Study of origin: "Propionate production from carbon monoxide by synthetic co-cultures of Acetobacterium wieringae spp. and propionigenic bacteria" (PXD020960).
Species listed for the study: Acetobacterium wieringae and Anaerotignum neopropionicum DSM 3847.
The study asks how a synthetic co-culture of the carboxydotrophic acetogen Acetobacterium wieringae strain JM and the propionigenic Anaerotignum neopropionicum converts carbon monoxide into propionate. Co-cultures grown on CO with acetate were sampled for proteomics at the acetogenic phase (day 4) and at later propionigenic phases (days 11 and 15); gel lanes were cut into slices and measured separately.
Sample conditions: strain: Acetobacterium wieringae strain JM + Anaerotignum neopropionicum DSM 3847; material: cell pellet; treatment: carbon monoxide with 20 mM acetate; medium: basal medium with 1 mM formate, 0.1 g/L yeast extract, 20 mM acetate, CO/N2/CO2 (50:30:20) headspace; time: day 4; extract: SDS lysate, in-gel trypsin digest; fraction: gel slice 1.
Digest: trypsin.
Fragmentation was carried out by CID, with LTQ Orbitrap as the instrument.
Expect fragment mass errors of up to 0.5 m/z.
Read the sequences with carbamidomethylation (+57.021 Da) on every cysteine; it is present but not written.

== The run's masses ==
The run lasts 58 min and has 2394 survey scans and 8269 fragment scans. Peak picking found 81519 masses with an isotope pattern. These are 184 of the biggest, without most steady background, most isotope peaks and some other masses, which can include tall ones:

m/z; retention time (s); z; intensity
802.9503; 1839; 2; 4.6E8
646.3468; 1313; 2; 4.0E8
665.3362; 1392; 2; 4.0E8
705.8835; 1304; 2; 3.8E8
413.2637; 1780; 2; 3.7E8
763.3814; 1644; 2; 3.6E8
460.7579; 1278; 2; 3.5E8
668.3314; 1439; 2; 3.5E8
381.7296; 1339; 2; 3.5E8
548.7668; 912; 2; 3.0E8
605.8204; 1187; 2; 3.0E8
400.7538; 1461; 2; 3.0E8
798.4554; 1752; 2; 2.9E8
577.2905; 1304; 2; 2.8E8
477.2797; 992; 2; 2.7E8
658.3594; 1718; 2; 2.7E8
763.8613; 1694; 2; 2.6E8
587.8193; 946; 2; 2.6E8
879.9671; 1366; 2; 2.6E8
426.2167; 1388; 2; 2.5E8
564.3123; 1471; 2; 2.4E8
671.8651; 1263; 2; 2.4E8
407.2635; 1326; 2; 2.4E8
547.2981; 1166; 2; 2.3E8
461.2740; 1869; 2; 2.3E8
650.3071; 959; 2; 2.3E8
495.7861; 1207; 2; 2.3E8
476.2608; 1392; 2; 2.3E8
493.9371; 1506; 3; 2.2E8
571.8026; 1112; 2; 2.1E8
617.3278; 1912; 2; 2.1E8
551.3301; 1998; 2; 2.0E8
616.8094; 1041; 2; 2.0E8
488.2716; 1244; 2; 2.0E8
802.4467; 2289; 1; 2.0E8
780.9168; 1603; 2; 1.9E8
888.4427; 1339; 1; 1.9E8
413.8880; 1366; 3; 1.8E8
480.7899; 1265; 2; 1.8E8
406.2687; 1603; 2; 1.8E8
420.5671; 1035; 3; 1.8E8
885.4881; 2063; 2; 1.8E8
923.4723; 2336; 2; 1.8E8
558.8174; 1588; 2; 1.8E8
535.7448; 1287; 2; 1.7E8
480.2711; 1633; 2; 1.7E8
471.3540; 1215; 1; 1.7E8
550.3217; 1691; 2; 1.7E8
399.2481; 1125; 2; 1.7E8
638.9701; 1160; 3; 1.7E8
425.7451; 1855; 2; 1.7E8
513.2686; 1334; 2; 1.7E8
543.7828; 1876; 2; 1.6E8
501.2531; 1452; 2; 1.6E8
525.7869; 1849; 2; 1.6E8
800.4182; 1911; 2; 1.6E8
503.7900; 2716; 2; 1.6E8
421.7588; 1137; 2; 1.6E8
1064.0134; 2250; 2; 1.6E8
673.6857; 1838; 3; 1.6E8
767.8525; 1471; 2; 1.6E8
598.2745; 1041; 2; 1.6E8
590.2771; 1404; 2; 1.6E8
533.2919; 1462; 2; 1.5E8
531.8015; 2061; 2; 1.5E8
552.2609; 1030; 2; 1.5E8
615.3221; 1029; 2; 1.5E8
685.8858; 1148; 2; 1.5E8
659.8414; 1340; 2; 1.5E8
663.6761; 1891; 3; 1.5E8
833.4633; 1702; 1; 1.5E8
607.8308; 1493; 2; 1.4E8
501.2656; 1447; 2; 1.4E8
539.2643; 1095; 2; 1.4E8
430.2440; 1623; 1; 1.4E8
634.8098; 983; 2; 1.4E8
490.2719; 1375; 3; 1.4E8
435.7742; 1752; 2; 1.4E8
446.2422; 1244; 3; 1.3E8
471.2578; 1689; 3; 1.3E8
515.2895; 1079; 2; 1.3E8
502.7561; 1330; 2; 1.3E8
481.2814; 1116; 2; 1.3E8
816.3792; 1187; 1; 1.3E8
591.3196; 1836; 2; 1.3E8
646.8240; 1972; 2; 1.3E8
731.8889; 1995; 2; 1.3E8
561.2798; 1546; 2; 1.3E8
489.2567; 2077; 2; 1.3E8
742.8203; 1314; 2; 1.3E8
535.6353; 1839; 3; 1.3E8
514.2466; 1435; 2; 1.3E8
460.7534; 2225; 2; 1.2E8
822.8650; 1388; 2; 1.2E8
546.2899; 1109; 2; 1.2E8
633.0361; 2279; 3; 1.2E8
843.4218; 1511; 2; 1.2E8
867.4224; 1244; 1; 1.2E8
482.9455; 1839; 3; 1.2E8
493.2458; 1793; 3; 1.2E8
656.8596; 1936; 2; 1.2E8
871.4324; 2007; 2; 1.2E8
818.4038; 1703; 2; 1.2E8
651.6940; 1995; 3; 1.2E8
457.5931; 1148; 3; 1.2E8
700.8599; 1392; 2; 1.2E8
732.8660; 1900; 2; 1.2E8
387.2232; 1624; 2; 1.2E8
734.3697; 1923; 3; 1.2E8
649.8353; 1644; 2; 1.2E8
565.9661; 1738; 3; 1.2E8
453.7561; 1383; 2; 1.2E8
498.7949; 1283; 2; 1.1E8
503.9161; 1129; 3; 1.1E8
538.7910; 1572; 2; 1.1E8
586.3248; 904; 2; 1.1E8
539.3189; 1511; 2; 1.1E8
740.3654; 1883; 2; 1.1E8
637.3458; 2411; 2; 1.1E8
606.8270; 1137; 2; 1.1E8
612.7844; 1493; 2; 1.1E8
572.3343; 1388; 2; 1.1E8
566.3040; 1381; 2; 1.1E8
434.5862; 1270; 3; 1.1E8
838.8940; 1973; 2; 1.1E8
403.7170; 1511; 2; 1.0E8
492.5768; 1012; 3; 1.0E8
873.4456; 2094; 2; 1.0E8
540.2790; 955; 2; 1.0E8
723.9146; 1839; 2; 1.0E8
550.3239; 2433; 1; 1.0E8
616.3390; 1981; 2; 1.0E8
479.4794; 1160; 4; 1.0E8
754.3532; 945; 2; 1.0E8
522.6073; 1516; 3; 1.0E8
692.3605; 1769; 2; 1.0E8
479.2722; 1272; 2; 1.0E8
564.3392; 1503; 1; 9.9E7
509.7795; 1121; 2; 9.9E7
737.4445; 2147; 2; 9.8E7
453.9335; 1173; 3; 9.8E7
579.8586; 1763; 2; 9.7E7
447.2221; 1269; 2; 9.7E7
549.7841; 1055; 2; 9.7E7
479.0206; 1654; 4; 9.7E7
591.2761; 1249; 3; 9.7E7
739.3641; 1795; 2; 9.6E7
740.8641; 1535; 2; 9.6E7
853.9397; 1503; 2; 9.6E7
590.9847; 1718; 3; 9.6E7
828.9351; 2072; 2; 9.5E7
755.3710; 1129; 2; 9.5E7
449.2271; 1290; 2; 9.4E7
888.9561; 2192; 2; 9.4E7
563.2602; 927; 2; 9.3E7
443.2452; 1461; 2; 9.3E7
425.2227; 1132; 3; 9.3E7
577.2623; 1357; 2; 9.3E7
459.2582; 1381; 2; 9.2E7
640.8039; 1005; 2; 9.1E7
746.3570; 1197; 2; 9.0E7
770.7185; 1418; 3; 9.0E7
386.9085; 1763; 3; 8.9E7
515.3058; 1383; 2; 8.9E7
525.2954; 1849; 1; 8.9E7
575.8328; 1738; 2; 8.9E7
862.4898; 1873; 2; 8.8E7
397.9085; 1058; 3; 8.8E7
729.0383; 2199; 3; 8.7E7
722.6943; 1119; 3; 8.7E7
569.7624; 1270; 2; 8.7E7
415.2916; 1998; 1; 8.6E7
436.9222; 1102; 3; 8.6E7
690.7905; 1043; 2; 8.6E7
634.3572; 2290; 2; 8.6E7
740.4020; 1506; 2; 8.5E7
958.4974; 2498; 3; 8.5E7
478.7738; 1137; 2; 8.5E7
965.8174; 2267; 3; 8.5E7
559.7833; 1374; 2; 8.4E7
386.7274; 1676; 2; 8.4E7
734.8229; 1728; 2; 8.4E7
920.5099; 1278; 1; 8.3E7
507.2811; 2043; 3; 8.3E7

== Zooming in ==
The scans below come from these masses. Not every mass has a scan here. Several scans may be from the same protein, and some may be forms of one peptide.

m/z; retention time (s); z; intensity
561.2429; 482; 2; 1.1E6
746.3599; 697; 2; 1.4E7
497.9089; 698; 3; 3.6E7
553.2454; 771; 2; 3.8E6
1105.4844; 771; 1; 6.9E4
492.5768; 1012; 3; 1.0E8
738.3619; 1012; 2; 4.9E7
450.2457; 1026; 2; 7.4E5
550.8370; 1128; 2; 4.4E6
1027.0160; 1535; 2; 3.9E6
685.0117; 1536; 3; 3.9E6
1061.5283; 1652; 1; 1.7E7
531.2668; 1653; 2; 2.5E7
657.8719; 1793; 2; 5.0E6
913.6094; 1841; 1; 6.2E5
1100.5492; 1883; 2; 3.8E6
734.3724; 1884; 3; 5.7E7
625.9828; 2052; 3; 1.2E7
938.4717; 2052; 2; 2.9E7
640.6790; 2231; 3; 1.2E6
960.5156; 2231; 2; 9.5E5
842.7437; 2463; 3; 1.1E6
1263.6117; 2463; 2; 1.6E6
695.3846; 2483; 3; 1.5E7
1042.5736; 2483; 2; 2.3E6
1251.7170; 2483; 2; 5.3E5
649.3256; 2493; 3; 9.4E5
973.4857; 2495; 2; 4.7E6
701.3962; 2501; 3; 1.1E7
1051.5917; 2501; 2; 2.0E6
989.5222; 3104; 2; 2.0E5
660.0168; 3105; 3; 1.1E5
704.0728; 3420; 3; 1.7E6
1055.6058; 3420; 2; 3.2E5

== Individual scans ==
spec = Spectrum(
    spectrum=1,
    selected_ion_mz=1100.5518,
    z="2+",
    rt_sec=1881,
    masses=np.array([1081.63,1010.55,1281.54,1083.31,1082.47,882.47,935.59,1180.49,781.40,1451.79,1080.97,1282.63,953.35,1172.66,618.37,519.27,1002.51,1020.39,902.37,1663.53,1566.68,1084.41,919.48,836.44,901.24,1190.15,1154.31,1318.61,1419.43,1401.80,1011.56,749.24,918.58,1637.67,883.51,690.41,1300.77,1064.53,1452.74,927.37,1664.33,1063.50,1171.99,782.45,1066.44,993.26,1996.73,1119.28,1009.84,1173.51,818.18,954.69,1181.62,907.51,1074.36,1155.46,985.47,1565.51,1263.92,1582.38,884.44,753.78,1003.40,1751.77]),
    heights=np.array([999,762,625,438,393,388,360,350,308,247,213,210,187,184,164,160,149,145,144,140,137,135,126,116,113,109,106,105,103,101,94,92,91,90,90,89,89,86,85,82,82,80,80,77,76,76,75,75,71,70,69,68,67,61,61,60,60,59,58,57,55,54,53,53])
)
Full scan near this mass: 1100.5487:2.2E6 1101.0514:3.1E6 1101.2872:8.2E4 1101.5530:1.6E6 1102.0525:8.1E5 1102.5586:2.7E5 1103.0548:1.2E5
Identified fragments: y5 at 519.27; y6 at 618.37; b7 at 749.24; y7 at 781.40; y7+i at 782.45; y8 at 882.47; y8+i at 883.51; b9-17 at 902.37; b9 at 919.48; y9 at 953.35; b10-18 at 1002.51; y10 at 1010.55; y10+i at 1011.56; b10 at 1020.39; y11-18 at 1063.50; y11-17 at 1064.53; y11 at 1081.63; y11+i at 1082.47; b12-18 at 1172.66; y12 at 1180.49; y12+i at 1181.62; y13 at 1281.54; y13+i at 1282.63; b14-18 at 1300.77; b14 at 1318.61; b15-18 at 1401.80; y15 at 1451.79; y15+i at 1452.74; y16 at 1566.68; y18 at 1751.77
Match: FTVTNADGLTVAGATYVNNSGK - 99%

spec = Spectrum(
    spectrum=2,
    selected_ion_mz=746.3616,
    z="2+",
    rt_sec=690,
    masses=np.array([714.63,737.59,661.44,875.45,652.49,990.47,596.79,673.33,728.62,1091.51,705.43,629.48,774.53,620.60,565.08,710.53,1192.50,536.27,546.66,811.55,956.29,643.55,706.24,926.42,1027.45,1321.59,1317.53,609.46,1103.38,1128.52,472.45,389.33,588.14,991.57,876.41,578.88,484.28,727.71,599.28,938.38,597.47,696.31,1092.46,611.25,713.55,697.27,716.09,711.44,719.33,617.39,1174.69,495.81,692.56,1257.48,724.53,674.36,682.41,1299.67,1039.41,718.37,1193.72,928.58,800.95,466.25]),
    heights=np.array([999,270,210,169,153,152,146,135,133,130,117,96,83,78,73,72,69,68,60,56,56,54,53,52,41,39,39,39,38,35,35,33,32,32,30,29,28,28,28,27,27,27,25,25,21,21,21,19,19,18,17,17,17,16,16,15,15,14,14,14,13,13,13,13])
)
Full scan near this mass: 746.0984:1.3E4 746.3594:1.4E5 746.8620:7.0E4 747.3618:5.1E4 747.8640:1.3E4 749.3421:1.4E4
Identified fragments: y3 at 389.33; b5-18 at 484.28; y4 at 536.27; y10(2+) at 596.79; b6-18 at 599.28; y11-18(2+) at 652.49; y11(2+) at 661.44; y5 at 673.33; y5+i at 674.36; b7 at 718.37; prec-18(2+) at 737.59; y6 at 774.53; y7 at 875.45; y7+i at 876.41; b9-18 at 938.38; b9 at 956.29; y8 at 990.47; y8+i at 991.57; y9 at 1091.51; y9+i at 1092.46; b10 at 1103.38; y10 at 1192.50; b12 at 1317.53; y11 at 1321.59
Match: AVETTDTTHM(+15.99)TLR - 99%

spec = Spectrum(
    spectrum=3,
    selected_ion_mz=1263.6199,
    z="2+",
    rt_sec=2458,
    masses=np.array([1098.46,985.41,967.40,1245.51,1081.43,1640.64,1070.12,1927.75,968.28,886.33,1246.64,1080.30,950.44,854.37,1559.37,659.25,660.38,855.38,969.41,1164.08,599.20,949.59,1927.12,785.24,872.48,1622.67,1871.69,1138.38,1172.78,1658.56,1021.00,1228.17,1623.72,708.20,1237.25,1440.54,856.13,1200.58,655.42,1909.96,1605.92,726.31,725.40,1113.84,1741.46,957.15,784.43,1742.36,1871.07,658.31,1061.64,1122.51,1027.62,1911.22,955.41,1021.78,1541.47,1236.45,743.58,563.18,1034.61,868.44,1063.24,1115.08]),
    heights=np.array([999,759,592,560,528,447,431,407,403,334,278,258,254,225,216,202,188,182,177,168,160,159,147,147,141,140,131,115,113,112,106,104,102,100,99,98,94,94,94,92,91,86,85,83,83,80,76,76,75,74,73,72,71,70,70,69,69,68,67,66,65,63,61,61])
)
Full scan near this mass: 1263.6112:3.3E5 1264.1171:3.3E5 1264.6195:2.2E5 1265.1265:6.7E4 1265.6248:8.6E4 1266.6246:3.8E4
Identified fragments: y6 at 599.20; b7 at 655.42; y7 at 785.24; b10 at 868.44; y8 at 886.33; b11-17 at 950.44; b11 at 967.40; b11+i at 968.28; y9 at 985.41; b13 at 1138.38; y11 at 1200.58; b16 at 1440.54; b18-18 at 1622.67; b18 at 1640.64; y16 at 1658.56; y19 at 1871.69; b20 at 1927.75
Match: DLAGNAIGGVVGNSTNTVTWGTASTY - 90%

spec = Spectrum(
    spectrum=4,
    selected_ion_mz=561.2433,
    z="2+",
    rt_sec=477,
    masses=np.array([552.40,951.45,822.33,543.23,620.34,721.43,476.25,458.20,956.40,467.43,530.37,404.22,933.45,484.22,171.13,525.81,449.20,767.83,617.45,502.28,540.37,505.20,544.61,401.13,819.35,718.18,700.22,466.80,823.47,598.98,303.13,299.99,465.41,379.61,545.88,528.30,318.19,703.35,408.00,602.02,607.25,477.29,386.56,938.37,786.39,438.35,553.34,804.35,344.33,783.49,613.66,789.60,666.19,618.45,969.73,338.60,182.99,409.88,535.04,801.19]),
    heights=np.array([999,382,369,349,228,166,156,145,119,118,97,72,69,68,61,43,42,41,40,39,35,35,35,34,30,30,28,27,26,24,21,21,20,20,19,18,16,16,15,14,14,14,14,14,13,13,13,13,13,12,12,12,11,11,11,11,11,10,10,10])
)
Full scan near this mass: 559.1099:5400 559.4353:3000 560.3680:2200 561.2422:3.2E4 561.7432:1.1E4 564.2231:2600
Compared with scan 2, the neutral mass is about 370.24 Da lighter. The peaks in common include scan 2's b9. Moved by the same mass: scan 2's y5 to 303.13 (y2 here), y6 to 404.22 (y3 here), y7 to 505.20 (y4 here), y8 to 620.34 (y5 here), y9 to 721.43 (y6 here).
Identified fragments: b2 at 171.13; y2 at 303.13; b4 at 401.13; y3 at 404.22; y8-18(2+) at 467.43; y8(2+) at 476.25; b5-18 at 484.22; b5 at 502.28; y4 at 505.20; y9(2+) at 525.81; prec-18(2+) at 552.40; b6 at 617.45; b6+i at 618.45; y5 at 620.34; b7-18 at 700.22; y6 at 721.43; b8 at 819.35; y7 at 822.33; y7+i at 823.47; y8-18 at 933.45; y8 at 951.45; b9 at 956.40
Match: AVETTDTTHM(+15.99) - 99%

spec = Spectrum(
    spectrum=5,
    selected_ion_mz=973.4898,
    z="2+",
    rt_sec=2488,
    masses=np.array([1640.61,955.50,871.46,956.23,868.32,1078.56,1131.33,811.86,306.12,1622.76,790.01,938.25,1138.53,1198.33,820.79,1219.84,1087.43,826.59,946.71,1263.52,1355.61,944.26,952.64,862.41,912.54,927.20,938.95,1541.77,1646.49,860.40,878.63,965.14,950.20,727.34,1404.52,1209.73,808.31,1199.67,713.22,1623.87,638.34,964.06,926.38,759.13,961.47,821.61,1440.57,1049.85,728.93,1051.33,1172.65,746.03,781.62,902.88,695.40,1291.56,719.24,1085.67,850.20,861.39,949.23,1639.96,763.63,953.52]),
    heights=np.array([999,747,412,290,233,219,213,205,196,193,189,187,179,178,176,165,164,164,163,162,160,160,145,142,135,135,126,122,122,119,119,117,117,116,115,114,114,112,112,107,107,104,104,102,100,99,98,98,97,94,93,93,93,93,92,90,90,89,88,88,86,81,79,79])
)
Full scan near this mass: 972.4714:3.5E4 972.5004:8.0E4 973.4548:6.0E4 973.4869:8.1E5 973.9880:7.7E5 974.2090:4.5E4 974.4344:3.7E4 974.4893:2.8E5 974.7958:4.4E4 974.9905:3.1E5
Compared with scan 3, the neutral mass is about 580.26 Da lighter. Shared peaks include scan 3's b10, b13, b16 and b18. Moved by the same mass: that scan's y8 to 306.12 (y2 here), y16 to 1078.56 (y10 here), y19 to 1291.56 (y13 here).
Identified fragments: y2 at 306.12; b7-17 at 638.34; b8-17 at 695.40; y7 at 808.31; b10 at 868.32; y9-18 at 961.47; y10 at 1078.56; b13 at 1138.53; y13 at 1291.56; y14 at 1404.52; b16 at 1440.57; b17 at 1541.77; b18-18 at 1622.76; b18-18+i at 1623.87; b18 at 1640.61
Match: DLAGNAIGGVVGNSTNTVTW - 90%

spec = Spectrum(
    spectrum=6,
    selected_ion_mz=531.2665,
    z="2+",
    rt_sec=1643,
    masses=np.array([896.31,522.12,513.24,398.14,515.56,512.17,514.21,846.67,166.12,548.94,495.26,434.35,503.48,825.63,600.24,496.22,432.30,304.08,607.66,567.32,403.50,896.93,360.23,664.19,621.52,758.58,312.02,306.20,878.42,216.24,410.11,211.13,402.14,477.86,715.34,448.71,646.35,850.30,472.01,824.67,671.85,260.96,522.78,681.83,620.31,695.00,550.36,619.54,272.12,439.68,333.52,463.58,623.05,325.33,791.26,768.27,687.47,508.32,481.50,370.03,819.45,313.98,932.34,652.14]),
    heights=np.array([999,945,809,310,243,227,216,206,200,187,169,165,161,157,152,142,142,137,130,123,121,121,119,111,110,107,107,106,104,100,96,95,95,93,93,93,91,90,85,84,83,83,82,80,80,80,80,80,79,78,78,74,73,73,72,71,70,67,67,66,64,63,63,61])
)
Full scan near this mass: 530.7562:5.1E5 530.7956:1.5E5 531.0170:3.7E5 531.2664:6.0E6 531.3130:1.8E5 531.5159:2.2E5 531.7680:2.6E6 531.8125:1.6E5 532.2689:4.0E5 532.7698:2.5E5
Identified fragments: y1 at 166.12; b5 at 398.14; b6-18 at 495.26; b6 at 513.24; b6+i at 514.21; prec-18(2+) at 522.12; b7 at 600.24; y7 at 664.19; b9 at 768.27; b11-18 at 878.42; b11 at 896.31
Match: VGAAVDSPAGAF - 99%

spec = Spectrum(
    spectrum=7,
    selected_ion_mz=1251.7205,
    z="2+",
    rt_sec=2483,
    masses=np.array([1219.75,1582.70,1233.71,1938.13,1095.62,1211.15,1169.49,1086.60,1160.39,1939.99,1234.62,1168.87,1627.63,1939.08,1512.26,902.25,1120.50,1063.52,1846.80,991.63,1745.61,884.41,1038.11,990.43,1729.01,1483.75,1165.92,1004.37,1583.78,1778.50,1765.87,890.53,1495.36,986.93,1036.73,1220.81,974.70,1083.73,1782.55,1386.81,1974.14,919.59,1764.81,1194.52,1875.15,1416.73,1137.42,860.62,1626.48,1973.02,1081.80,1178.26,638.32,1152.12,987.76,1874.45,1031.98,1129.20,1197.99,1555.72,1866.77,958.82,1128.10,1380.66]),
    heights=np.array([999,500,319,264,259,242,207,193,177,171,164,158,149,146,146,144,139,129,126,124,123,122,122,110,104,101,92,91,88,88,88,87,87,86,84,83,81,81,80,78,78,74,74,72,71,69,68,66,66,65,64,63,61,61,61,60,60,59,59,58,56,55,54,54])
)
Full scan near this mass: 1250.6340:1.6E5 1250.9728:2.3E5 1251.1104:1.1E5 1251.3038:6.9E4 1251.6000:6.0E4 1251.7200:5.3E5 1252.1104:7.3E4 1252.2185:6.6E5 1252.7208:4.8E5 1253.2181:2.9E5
Identified fragments: b7-18 at 638.32; y9-18 at 884.41; y9 or b9-18 at 902.25; b12-18 at 1169.49; y14 at 1386.81; b15-18 at 1483.75; y16 at 1582.70; y16+i at 1583.78; y17 at 1745.61; y18 at 1846.80
Match: VTILGTATYPVATNVVTVQVAGTVK - 90%

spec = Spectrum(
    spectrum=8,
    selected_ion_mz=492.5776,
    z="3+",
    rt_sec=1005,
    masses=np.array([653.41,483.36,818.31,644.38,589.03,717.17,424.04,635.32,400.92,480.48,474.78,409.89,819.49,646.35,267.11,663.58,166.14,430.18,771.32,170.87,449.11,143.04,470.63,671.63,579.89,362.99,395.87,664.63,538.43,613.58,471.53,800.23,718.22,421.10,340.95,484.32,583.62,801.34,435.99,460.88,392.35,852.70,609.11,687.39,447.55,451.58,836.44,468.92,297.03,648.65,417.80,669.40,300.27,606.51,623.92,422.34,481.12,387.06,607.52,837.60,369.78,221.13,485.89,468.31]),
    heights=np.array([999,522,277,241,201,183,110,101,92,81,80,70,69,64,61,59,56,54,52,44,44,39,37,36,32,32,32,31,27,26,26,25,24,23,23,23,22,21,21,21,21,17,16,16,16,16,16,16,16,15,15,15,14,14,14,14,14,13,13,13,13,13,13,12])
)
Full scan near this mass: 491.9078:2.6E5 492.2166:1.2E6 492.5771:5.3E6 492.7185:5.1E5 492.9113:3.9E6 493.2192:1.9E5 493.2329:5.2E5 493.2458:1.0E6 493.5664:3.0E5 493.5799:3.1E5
Relative to scan 4, the neutral mass is about 354.24 Da heavier. Shared peaks include that scan's b2 and b4. Shifted by that mass, divided by the ion's charge: scan 4's y8(2+) to 653.41 (y11(2+) here).
Identified fragments: a2 at 143.04; b2 at 170.87; b4 at 400.92; y10(2+) at 589.03; y11-18(2+) at 644.38; y11(2+) at 653.41
Match: AVETTDTTHMTLR - 99%

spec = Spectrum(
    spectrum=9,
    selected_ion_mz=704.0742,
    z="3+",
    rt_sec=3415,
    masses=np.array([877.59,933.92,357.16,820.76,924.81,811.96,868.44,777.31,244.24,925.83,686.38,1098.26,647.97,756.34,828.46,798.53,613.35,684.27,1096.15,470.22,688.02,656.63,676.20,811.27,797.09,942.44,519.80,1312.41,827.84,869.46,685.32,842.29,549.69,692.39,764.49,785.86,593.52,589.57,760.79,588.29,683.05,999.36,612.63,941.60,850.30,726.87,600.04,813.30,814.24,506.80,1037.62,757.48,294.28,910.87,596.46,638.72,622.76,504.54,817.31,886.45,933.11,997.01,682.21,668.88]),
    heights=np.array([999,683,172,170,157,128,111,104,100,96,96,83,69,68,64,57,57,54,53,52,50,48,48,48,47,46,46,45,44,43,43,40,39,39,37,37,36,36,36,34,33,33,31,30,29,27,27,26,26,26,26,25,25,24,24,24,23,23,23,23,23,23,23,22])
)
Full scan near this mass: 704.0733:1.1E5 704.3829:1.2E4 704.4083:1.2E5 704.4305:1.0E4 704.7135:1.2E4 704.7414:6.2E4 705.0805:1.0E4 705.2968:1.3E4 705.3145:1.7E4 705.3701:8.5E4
Identified fragments: y2 at 244.24; y3 or b3 at 357.16; y4 at 470.22; y9(2+) at 506.80; b10(2+) at 549.69; y6 at 684.27; b14(2+) at 764.49; b15-18(2+) at 811.96; b15(2+) at 820.76; y16(2+) or b16(2+) at 877.59; b8 at 886.45; b17-18(2+) at 924.81; b17(2+) at 933.92; b10 at 1098.26
Match: IQDSAIEELVTLNTLIIPK - 99%

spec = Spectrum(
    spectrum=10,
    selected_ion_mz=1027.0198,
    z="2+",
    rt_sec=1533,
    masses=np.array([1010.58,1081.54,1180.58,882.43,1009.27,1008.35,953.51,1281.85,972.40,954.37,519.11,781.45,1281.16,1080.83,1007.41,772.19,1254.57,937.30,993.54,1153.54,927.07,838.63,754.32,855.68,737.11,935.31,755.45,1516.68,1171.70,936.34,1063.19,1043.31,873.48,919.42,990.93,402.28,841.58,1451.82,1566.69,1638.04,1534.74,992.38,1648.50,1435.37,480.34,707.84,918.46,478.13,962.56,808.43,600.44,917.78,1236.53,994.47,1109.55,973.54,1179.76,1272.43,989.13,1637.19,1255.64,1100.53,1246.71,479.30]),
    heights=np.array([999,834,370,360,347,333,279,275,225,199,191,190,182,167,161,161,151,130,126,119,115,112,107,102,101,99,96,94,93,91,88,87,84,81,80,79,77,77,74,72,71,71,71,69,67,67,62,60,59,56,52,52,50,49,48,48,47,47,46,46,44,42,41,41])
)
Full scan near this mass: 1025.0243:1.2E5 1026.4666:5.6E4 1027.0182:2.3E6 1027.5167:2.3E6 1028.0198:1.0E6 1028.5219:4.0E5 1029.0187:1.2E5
Relative to scan 1, the neutral mass is about 147.06 Da lighter. Recurring here: that scan's y8, y9, y10, y11, y12, y13, y15 and y16. Shifted by that mass: that scan's b9 to 772.19 (b8 here), b10 to 873.48 (b9 here), b14 to 1171.70 (b13 here).
Identified fragments: y5 at 519.11; y6-18 at 600.44; b8-18 at 754.32; b8 at 772.19; y7 at 781.45; b9 at 873.48; y8 at 882.43; y19(2+) at 927.07; y9 at 953.51; y9+i at 954.37; b10 at 972.40; b10+i at 973.54; y10-18 at 992.38; y10-17 at 993.54; y10-17+i at 994.47; y10 at 1010.58; b11 at 1043.31; y11 at 1081.54; b12 at 1100.53; b13-18 at 1153.54; b13 at 1171.70; y12 at 1180.58; b14-18 at 1254.57; y13 at 1281.85; y15 at 1451.82; b16-18 at 1516.68; b16 at 1534.74; y16 at 1566.69
Match: TVTNADGLTVAGATYVNNSGK - 99%

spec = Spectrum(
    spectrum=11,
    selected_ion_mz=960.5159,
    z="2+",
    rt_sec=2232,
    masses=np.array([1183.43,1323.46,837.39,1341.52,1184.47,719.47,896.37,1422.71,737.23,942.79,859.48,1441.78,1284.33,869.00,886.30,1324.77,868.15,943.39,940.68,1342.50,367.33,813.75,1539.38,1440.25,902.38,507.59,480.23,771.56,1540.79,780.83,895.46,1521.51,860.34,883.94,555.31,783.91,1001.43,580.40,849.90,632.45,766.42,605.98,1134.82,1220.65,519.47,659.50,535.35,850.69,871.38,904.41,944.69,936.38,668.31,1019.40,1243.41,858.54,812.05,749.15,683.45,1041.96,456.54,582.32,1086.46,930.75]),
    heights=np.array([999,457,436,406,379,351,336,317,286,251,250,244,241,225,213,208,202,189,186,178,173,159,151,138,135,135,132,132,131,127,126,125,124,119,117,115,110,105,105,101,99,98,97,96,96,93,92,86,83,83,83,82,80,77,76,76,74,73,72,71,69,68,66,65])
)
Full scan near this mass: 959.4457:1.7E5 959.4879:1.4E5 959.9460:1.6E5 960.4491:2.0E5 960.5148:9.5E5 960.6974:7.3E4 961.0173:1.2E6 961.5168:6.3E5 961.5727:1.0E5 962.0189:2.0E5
Identified fragments: b5 at 480.23; b8 at 737.23; b18(2+) at 858.54; y8 at 902.38; y10 at 1086.46; y11 at 1183.43; y11+i at 1184.47; y12 at 1284.33; y13 at 1341.52; y13+i at 1342.50; b16 or y15-18 at 1521.51; y15 at 1539.38
Match: IAPVVVGTPAITETTAGHW - 99%

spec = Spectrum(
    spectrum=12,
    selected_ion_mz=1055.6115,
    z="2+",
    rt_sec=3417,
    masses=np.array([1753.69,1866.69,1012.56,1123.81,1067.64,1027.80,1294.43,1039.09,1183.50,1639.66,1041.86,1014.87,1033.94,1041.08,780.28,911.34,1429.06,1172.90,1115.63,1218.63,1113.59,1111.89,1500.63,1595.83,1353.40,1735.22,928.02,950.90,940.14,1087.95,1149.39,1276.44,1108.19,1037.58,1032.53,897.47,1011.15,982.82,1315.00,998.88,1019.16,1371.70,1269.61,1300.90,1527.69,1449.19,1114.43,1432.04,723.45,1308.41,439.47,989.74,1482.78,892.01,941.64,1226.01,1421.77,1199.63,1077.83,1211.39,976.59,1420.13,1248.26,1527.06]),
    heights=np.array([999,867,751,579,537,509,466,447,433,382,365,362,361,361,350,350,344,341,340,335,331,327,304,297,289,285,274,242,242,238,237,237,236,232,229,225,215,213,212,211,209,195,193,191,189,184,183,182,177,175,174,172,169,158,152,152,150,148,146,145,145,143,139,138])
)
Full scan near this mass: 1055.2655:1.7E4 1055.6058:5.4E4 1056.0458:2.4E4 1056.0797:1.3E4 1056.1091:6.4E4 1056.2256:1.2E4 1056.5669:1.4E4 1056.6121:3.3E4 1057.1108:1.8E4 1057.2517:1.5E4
Identified fragments: y8 at 911.34; y18(2+) at 998.88; y9 at 1012.56; b11 at 1199.63; b12-18 at 1294.43; y12 at 1353.40; y13 at 1482.78; b14 at 1527.69; y14 at 1595.83; y16 or b16 at 1753.69; b17 at 1866.69
Match: IQDSAIEELVTLNTLIIPK - 99%

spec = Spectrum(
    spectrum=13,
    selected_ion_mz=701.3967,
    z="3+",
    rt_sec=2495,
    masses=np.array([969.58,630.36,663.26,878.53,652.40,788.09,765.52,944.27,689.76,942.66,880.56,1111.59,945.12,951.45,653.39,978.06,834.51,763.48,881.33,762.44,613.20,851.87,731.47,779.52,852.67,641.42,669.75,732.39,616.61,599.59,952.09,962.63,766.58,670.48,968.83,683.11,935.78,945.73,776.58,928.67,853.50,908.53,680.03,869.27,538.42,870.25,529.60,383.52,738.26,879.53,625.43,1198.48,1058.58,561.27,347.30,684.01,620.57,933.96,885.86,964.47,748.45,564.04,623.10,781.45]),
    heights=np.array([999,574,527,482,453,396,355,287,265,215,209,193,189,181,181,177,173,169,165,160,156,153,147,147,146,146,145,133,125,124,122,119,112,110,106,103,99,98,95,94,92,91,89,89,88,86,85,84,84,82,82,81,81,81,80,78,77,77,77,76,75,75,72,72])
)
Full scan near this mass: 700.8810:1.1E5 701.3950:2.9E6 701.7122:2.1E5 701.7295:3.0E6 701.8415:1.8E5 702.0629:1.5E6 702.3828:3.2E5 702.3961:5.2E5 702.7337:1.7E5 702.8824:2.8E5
Identified fragments: y4 at 538.42; y9(2+) at 561.27; y10(2+) at 625.43; y17(3+) at 630.36; b7 at 641.42; y5 at 652.40; y5+i at 653.39; y18(3+) at 663.26; b13(2+) at 669.75; y11(2+) at 683.11; y12(2+) at 731.47; b8 at 738.26; y6-17 at 748.45; y6 at 765.52; y6+i at 766.58; y13(2+) at 788.09; b16(2+) or y14(2+) at 851.87; y7 at 878.53; y7+i at 879.53; y15(2+) at 880.56; b11 at 1111.59
Match: DVGAGKLPDEELLINHILR - 99%

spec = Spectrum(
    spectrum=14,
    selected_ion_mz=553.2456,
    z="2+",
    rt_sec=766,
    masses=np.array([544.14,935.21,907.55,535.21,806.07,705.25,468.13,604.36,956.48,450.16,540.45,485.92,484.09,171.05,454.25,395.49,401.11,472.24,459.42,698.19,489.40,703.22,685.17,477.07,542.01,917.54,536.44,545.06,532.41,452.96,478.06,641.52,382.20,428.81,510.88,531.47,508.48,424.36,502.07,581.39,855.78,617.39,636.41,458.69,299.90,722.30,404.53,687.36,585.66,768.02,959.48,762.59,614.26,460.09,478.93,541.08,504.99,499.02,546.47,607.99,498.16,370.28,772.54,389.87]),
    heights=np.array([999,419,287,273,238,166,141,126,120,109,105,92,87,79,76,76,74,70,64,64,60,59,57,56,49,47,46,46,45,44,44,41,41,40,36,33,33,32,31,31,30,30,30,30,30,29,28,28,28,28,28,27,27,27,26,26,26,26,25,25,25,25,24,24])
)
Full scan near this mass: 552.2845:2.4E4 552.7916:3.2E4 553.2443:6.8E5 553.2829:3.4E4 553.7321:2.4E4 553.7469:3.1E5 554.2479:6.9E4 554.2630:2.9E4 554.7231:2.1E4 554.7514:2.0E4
Compared with scan 4, this peptide measures about 16.00 Da lighter. The peaks in common include scan 4's b2, b4, b5, b6 and b9. Moved by the same mass, divided by the ion's charge: scan 4's y5 to 604.36, y6 to 705.25, y7 to 806.07, y8 to 935.21, y8(2+) to 468.13.
Identified fragments: b2 at 171.05; b4 at 401.11; y8(2+) at 468.13; b5-18 at 484.09; b5 at 502.07; prec-18(2+) at 544.14; y5 at 604.36; b6 at 617.39; y6 at 705.25; y7 at 806.07; y8 at 935.21; b9 at 956.48
Match: AVETTDTTHM - 99%

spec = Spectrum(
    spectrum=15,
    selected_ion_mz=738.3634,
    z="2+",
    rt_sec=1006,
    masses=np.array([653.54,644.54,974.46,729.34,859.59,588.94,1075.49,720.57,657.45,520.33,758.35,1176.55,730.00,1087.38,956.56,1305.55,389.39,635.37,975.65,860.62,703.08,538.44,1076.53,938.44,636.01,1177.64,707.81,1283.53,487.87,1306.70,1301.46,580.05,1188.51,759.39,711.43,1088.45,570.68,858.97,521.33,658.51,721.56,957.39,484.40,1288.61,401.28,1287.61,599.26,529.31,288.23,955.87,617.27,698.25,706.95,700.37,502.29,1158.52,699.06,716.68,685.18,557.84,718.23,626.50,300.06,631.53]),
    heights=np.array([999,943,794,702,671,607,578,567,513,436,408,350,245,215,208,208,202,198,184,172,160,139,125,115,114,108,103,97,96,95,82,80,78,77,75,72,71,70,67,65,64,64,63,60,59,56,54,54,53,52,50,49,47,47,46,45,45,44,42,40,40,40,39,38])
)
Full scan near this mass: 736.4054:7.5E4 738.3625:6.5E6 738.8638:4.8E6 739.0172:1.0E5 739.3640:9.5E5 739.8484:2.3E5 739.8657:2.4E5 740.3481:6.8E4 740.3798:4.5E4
The same neutral mass as scan 8, at another charge and at about the same time. Shared peaks include that scan's b4, y10(2+) and y11(2+).
Identified fragments: y2 at 288.23; b3 at 300.06; y3 at 389.39; b4 at 401.28; b5-18 at 484.40; y8(2+) at 487.87; y4 at 520.33; y4+i at 521.33; y9(2+) at 538.44; y10(2+) at 588.94; b6-18 at 599.26; b6 at 617.27; y11(2+) at 653.54; y5 at 657.45; y5+i at 658.51; b7-18 at 700.37; y12(2+) at 703.08; b7 at 718.23; prec-18(2+) at 729.34; y6 at 758.35; y6+i at 759.39; y7 at 859.59; y7+i at 860.62; b9-18 at 938.44; b9 at 956.56; y8 at 974.46; y8+i at 975.65; y9 at 1075.49; y9+i at 1076.53; b10 at 1087.38; b10+i at 1088.45; y10-18 at 1158.52; y10 at 1176.55; y10+i at 1177.64; b11 at 1188.51; b12-18 at 1283.53; y11-18 at 1287.61; y11-17 at 1288.61; b12 at 1301.46; y11 at 1305.55; y11+i at 1306.70
Match: AVETTDTTHMTLR - 99%

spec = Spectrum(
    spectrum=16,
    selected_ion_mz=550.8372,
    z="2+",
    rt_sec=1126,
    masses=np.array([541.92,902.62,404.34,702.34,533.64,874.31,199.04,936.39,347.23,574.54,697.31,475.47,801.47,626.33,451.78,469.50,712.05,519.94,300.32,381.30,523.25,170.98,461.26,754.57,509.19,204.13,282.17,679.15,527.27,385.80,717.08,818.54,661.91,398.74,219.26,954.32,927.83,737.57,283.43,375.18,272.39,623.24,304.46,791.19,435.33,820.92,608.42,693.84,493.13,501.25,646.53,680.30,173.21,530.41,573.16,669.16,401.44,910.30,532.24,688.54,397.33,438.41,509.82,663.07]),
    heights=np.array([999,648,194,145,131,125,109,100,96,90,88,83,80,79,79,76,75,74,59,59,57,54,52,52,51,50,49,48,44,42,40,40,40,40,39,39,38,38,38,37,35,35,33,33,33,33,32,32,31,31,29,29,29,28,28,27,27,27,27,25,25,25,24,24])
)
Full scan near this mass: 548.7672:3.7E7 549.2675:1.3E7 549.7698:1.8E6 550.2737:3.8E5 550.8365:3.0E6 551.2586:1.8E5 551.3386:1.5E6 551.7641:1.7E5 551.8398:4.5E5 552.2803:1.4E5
Identified fragments: b2 at 199.04; a3 at 272.39; b3-18 at 282.17; b3 at 300.32; y3 at 347.23; b4-18 at 381.30; y4 at 404.34; y5 at 475.47; b5 at 527.27; prec-18(2+) at 541.92; y6 at 574.54; b6-18 at 608.42; b6 at 626.33; b7 at 697.31; y7 at 702.34; b8 at 754.57; y8 at 801.47; y9 at 902.62
Match: VVTVQVAGTVK - 99%

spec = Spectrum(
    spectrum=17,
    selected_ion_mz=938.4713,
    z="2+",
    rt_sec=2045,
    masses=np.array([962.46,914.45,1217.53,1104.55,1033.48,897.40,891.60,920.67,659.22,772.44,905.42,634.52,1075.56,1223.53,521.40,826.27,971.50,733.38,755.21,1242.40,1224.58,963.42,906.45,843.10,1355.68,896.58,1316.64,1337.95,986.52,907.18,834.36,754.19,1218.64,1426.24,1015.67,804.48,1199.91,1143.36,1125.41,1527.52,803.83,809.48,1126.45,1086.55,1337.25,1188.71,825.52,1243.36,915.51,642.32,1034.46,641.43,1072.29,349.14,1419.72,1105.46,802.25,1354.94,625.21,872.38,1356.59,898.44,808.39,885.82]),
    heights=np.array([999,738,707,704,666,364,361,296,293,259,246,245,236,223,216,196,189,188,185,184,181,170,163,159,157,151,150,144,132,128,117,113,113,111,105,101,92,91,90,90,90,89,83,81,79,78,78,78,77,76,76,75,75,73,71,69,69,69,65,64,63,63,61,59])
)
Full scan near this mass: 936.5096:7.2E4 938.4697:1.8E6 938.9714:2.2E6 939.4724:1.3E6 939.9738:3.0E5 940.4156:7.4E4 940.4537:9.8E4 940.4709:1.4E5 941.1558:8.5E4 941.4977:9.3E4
Identified fragments: y3 at 349.14; y5 at 521.40; y6 at 634.52; b6-18 at 641.43; b6-17 at 642.32; b6 at 659.22; y7 at 733.38; b7-18 at 754.19; b7-17 at 755.21; b7 at 772.44; y8 at 804.48; b8-18 at 825.52; b8-17 at 826.27; b8 at 843.10; b9-17 at 897.40; b9-17+i at 898.44; y9 at 905.42; y9+i at 906.45; b9 at 914.45; b9+i at 915.51; y10 at 962.46; y10+i at 963.42; b10 at 971.50; y11 at 1033.48; y11+i at 1034.46; b11 at 1072.29; y12-18 at 1086.55; y12 at 1104.55; y12+i at 1105.46; b12-18 at 1125.41; b12 at 1143.36; y13 at 1217.53; y13+i at 1218.64; b13 at 1242.40; b13+i at 1243.36; y14 at 1316.64; b14 at 1355.68; b14+i at 1356.59
Match: DTNDNVLAAGTAVIATSDK - 99%

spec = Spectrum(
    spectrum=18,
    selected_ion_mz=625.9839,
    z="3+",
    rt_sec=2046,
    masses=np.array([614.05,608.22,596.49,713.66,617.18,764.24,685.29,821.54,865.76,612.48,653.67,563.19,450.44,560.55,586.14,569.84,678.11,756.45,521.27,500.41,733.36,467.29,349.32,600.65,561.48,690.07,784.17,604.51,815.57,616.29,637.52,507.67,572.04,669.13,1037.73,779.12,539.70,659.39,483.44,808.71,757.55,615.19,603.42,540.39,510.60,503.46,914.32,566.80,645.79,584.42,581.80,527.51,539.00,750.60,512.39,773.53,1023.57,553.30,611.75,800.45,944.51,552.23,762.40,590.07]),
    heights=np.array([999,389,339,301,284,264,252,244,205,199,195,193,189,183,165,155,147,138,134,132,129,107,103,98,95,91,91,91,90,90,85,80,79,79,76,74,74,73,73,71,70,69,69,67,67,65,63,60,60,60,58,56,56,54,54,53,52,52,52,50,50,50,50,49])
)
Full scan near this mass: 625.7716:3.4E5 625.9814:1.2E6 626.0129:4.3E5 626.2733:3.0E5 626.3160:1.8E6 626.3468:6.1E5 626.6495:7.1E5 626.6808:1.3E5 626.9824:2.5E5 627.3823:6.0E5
Same neutral mass as scan 17, in a different charge state and at about the same time. Recurring here: scan 17's b6, y3, y5 and y7.
Identified fragments: y3 at 349.32; y4 at 450.44; y5-18 at 503.46; y5 at 521.27; y13-18(2+) at 600.65; b6 at 659.39; b15(2+) at 713.66; y7 at 733.36; y16(2+) at 773.53; b18(2+) at 865.76
Match: DTNDNVLAAGTAVIATSDK - 90%

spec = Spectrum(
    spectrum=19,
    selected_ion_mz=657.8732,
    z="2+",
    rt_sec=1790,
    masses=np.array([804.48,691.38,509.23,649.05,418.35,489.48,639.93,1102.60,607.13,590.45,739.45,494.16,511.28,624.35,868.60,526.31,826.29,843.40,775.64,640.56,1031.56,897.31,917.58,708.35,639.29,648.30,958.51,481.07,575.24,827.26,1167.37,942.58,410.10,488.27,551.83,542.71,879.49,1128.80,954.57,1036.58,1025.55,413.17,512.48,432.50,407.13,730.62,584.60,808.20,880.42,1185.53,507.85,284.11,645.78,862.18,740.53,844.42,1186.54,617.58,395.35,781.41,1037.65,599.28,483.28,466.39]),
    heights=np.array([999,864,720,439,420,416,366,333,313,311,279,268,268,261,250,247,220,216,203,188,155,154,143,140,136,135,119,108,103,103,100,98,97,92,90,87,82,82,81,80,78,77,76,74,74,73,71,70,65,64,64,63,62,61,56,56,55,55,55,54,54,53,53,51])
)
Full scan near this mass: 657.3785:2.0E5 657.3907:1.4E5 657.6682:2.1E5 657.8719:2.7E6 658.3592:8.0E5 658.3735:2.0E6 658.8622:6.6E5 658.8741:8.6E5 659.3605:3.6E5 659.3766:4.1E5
Identified fragments: b3 at 284.11; y4 at 418.35; a5 at 483.28; y5 at 489.48; b5-17 at 494.16; b5 at 511.28; b5+i at 512.48; y11(2+) at 551.83; y6 at 590.45; b6 at 624.35; prec-18(2+) at 649.05; y7 at 691.38; b7-17 at 708.35; y8 at 804.48; b8 at 826.29; b8+i at 827.26; b9-18 at 879.49; y9 at 917.58; b10 at 954.57; b11 at 1025.55; y10 at 1031.56; y11 at 1102.60
Match: LVANLLTTAGADR - 99%

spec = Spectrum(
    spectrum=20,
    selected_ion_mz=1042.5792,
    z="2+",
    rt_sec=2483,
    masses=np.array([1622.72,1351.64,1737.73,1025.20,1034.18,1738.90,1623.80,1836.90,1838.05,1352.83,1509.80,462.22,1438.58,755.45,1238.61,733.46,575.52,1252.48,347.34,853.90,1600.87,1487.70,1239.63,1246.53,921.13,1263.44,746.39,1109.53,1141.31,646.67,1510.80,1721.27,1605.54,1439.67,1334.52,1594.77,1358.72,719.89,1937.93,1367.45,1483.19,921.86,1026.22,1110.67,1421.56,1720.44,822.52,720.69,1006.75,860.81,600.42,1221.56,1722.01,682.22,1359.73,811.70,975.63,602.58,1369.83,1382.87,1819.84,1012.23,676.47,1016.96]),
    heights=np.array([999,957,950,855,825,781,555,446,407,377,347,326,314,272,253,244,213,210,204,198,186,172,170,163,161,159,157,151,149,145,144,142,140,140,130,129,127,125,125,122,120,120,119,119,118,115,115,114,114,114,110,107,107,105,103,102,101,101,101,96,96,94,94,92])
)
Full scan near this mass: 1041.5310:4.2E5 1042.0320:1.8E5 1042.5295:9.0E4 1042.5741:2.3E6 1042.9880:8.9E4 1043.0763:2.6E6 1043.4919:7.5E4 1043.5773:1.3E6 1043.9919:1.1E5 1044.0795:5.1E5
Identified fragments: y3 at 347.34; y4 at 462.22; y5 at 575.52; b11(2+) at 676.47; b12(2+) at 719.89; y7 at 733.46; b13(2+) at 755.45; b7-17 at 822.52; y16(2+) at 921.86; y9 at 975.63; b9 at 1109.53; b9+i at 1110.67; b10-17 at 1221.56; b10 at 1238.61; b10+i at 1239.63; b11-17 at 1334.52; b11 at 1351.64; b11+i at 1352.83; y12 at 1358.72; y12+i at 1359.73; b12-17 at 1421.56; b12 at 1438.58; b12+i at 1439.67; y13 at 1487.70; b13 at 1509.80; b13+i at 1510.80; y14 at 1600.87; b14 at 1622.72; b14+i at 1623.80; b15 at 1737.73; b15+i at 1738.90; b16-17 at 1819.84; b16 at 1836.90; b16+i at 1838.05; b17 at 1937.93
Match: NQLQLELNRELSAIDVTK - 99%

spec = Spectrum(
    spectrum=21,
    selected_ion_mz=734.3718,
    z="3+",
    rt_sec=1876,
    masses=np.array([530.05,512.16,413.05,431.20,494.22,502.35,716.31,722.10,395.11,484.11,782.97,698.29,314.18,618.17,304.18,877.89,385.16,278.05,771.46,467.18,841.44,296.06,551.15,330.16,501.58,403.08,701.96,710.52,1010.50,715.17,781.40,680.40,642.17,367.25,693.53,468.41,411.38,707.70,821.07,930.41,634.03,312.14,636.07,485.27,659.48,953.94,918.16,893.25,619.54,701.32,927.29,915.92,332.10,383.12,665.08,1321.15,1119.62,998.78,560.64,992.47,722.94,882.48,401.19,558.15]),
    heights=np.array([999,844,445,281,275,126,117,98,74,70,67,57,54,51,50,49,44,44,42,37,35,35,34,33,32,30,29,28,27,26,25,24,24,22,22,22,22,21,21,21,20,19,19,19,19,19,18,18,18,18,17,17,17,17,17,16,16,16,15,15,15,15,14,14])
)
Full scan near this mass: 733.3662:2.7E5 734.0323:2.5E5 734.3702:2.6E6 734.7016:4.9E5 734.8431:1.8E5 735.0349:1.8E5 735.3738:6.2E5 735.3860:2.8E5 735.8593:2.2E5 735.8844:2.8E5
Identified fragments: b3-18 at 330.16; b4-18 at 431.20; y5-17 at 502.35; y6 at 618.17; b15(2+) at 710.52; y7 at 781.40; b16-18(2+) at 782.97; b17(2+) at 841.44; y10 at 1010.50; b11 at 1119.62
Match: FTVTNADGLTVAGATYVNNSGK with an M+1 precursor - 90%

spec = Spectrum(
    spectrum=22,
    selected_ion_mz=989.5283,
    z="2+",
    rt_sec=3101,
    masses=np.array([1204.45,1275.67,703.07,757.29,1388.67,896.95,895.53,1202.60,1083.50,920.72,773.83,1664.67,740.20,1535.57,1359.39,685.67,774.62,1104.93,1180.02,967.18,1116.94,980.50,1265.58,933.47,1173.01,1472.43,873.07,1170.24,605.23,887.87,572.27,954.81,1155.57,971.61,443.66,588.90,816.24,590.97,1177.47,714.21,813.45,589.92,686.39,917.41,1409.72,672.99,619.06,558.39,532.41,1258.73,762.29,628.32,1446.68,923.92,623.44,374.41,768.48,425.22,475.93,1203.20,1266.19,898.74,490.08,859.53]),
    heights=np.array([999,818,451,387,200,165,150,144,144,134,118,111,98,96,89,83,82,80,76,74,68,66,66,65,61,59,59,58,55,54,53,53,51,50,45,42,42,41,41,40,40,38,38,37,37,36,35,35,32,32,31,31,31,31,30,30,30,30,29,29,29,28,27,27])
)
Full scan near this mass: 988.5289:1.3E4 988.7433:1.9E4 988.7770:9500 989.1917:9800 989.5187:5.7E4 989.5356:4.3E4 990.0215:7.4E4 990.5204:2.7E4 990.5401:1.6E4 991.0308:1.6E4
Identified fragments: b4-18 at 425.22; b5-18 at 572.27; y6 at 619.06; y13-18(2+) at 685.67; b6 at 703.07; b7-17 at 757.29; y14(2+) at 768.48; y8 at 895.53; y16(2+) at 896.95; prec-18(2+) at 980.50; b10 at 1083.50; a11 at 1202.60; y11 at 1204.45; y12 at 1275.67; b12 at 1359.39; y13 at 1388.67; b13 at 1446.68; y14 at 1535.57; y15 at 1664.67
Match: NAQEFIAPLVFESLTGNK - 90%

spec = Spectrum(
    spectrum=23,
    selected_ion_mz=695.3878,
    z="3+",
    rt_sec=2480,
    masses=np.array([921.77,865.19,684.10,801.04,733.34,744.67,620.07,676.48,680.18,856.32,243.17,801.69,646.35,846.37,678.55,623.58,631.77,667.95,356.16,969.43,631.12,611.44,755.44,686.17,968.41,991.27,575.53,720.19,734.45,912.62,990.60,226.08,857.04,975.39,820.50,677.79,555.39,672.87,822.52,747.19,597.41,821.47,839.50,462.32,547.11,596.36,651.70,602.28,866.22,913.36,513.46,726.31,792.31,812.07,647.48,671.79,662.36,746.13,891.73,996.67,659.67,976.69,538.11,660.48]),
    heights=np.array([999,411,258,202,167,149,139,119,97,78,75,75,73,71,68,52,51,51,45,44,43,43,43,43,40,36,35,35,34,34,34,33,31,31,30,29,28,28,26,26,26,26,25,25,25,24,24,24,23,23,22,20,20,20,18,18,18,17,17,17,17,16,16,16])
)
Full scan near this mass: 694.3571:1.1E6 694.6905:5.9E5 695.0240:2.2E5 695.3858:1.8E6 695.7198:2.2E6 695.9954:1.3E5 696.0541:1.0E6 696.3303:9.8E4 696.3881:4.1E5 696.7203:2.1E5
The same neutral mass as scan 20, in a different charge state and at about the same time. Shared peaks include that scan's b11(2+), b13(2+), y4, y7 and y16(2+).
Identified fragments: b2-17 at 226.08; b2 at 243.17; b3 at 356.16; y4 at 462.32; b9(2+) at 555.39; b5 at 597.41; b10(2+) at 620.07; y6 at 646.35; y6+i at 647.48; b11(2+) at 676.48; y12(2+) at 680.18; b6 at 726.31; y7 at 733.34; y7+i at 734.45; y13(2+) at 744.67; b13(2+) at 755.44; y14(2+) at 801.04; b7 at 839.50; y8 at 846.37; y15(2+) at 865.19; y16(2+) at 921.77
Match: NQLQLELNRELSAIDVTK - 99%

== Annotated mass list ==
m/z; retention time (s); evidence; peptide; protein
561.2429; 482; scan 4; AVETTDTTHM(+15.99); Clostridial hydrophobic W (A0A5D0WNU2)
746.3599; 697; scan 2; AVETTDTTHM(+15.99)TLR; Clostridial hydrophobic W (A0A5D0WNU2)
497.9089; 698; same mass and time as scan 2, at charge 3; AVETTDTTHM(+15.99)TLR; Clostridial hydrophobic W (A0A5D0WNU2)
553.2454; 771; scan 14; AVETTDTTHM; Clostridial hydrophobic W (A0A5D0WNU2)
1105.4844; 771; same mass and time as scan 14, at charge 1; AVETTDTTHM; Clostridial hydrophobic W (A0A5D0WNU2)
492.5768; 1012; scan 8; AVETTDTTHMTLR; Clostridial hydrophobic W (A0A5D0WNU2)
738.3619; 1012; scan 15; AVETTDTTHMTLR; Clostridial hydrophobic W (A0A5D0WNU2)
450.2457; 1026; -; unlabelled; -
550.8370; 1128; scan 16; VVTVQVAGTVK; Clostridial hydrophobic W (A0A5D0WNU2)
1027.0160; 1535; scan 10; TVTNADGLTVAGATYVNNSGK; Clostridial hydrophobic W (A0A5D0WNU2)
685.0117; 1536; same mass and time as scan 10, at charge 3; TVTNADGLTVAGATYVNNSGK; Clostridial hydrophobic W (A0A5D0WNU2)
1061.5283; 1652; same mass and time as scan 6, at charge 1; VGAAVDSPAGAF; Clostridial hydrophobic W (A0A5D0WNU2)
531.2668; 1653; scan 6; VGAAVDSPAGAF; Clostridial hydrophobic W (A0A5D0WNU2)
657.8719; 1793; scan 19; LVANLLTTAGADR; Ribose-phosphate pyrophosphokinase (A0A1F2PN40)
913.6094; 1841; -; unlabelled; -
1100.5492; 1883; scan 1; FTVTNADGLTVAGATYVNNSGK; Clostridial hydrophobic W (A0A5D0WNU2)
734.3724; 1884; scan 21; FTVTNADGLTVAGATYVNNSGK with an M+1 precursor; Clostridial hydrophobic W (A0A5D0WNU2)
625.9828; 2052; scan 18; DTNDNVLAAGTAVIATSDK; Clostridial hydrophobic W (A0A5D0WNU2)
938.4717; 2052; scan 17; DTNDNVLAAGTAVIATSDK; Clostridial hydrophobic W (A0A5D0WNU2)
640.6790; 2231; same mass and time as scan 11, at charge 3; IAPVVVGTPAITETTAGHW; Clostridial hydrophobic W (A0A5D0WNU2)
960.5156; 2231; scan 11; IAPVVVGTPAITETTAGHW; Clostridial hydrophobic W (A0A5D0WNU2)
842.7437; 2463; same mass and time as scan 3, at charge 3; DLAGNAIGGVVGNSTNTVTWGTASTY; Clostridial hydrophobic W (A0A5D0WNU2)
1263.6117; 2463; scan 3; DLAGNAIGGVVGNSTNTVTWGTASTY; Clostridial hydrophobic W (A0A5D0WNU2)
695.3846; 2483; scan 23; NQLQLELNRELSAIDVTK; Clostridial hydrophobic W (A0A5D0WNU2)
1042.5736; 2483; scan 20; NQLQLELNRELSAIDVTK; Clostridial hydrophobic W (A0A5D0WNU2)
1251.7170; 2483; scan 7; VTILGTATYPVATNVVTVQVAGTVK; Clostridial hydrophobic W (A0A5D0WNU2)
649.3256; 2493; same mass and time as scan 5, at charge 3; DLAGNAIGGVVGNSTNTVTW; Clostridial hydrophobic W (A0A5D0WNU2)
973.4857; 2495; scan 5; DLAGNAIGGVVGNSTNTVTW; Clostridial hydrophobic W (A0A5D0WNU2)
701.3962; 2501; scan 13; DVGAGKLPDEELLINHILR; coaBC
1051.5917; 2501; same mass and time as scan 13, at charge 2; DVGAGKLPDEELLINHILR; coaBC
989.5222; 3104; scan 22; NAQEFIAPLVFESLTGNK; coaBC
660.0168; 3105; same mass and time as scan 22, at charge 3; NAQEFIAPLVFESLTGNK; coaBC
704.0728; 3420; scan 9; IQDSAIEELVTLNTLIIPK; Ribose-phosphate pyrophosphokinase (A0A1F2PN40)
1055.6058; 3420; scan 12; IQDSAIEELVTLNTLIIPK; Ribose-phosphate pyrophosphokinase (A0A1F2PN40)

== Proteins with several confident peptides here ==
- Scans 1, 2, 3, 4, 5, 6, 7, 8, 10, 11, 14, 15, 16, 17, 18, 20, 21 and 23: 12 peptides of Clostridial hydrophobic W (FXB42_07820, A0A5D0WNU2). These scans cover residues 735-785, 800-839, 900-912, 969-1006 and 1090-1101 of its 1113 residues.
- Scans 9, 12 and 19: 2 peptides of Ribose-phosphate pyrophosphokinase (prs_1, A0A1F2PN40). These scans cover residues 115-127 and 263-281 of its 319 residues.
- Scans 13 and 22: 2 peptides of Coenzyme A biosynthesis bifunctional protein CoaBC (coaBC, A0A5D0WHF3). These scans cover residues 44-61 and 162-180 of its 399 residues.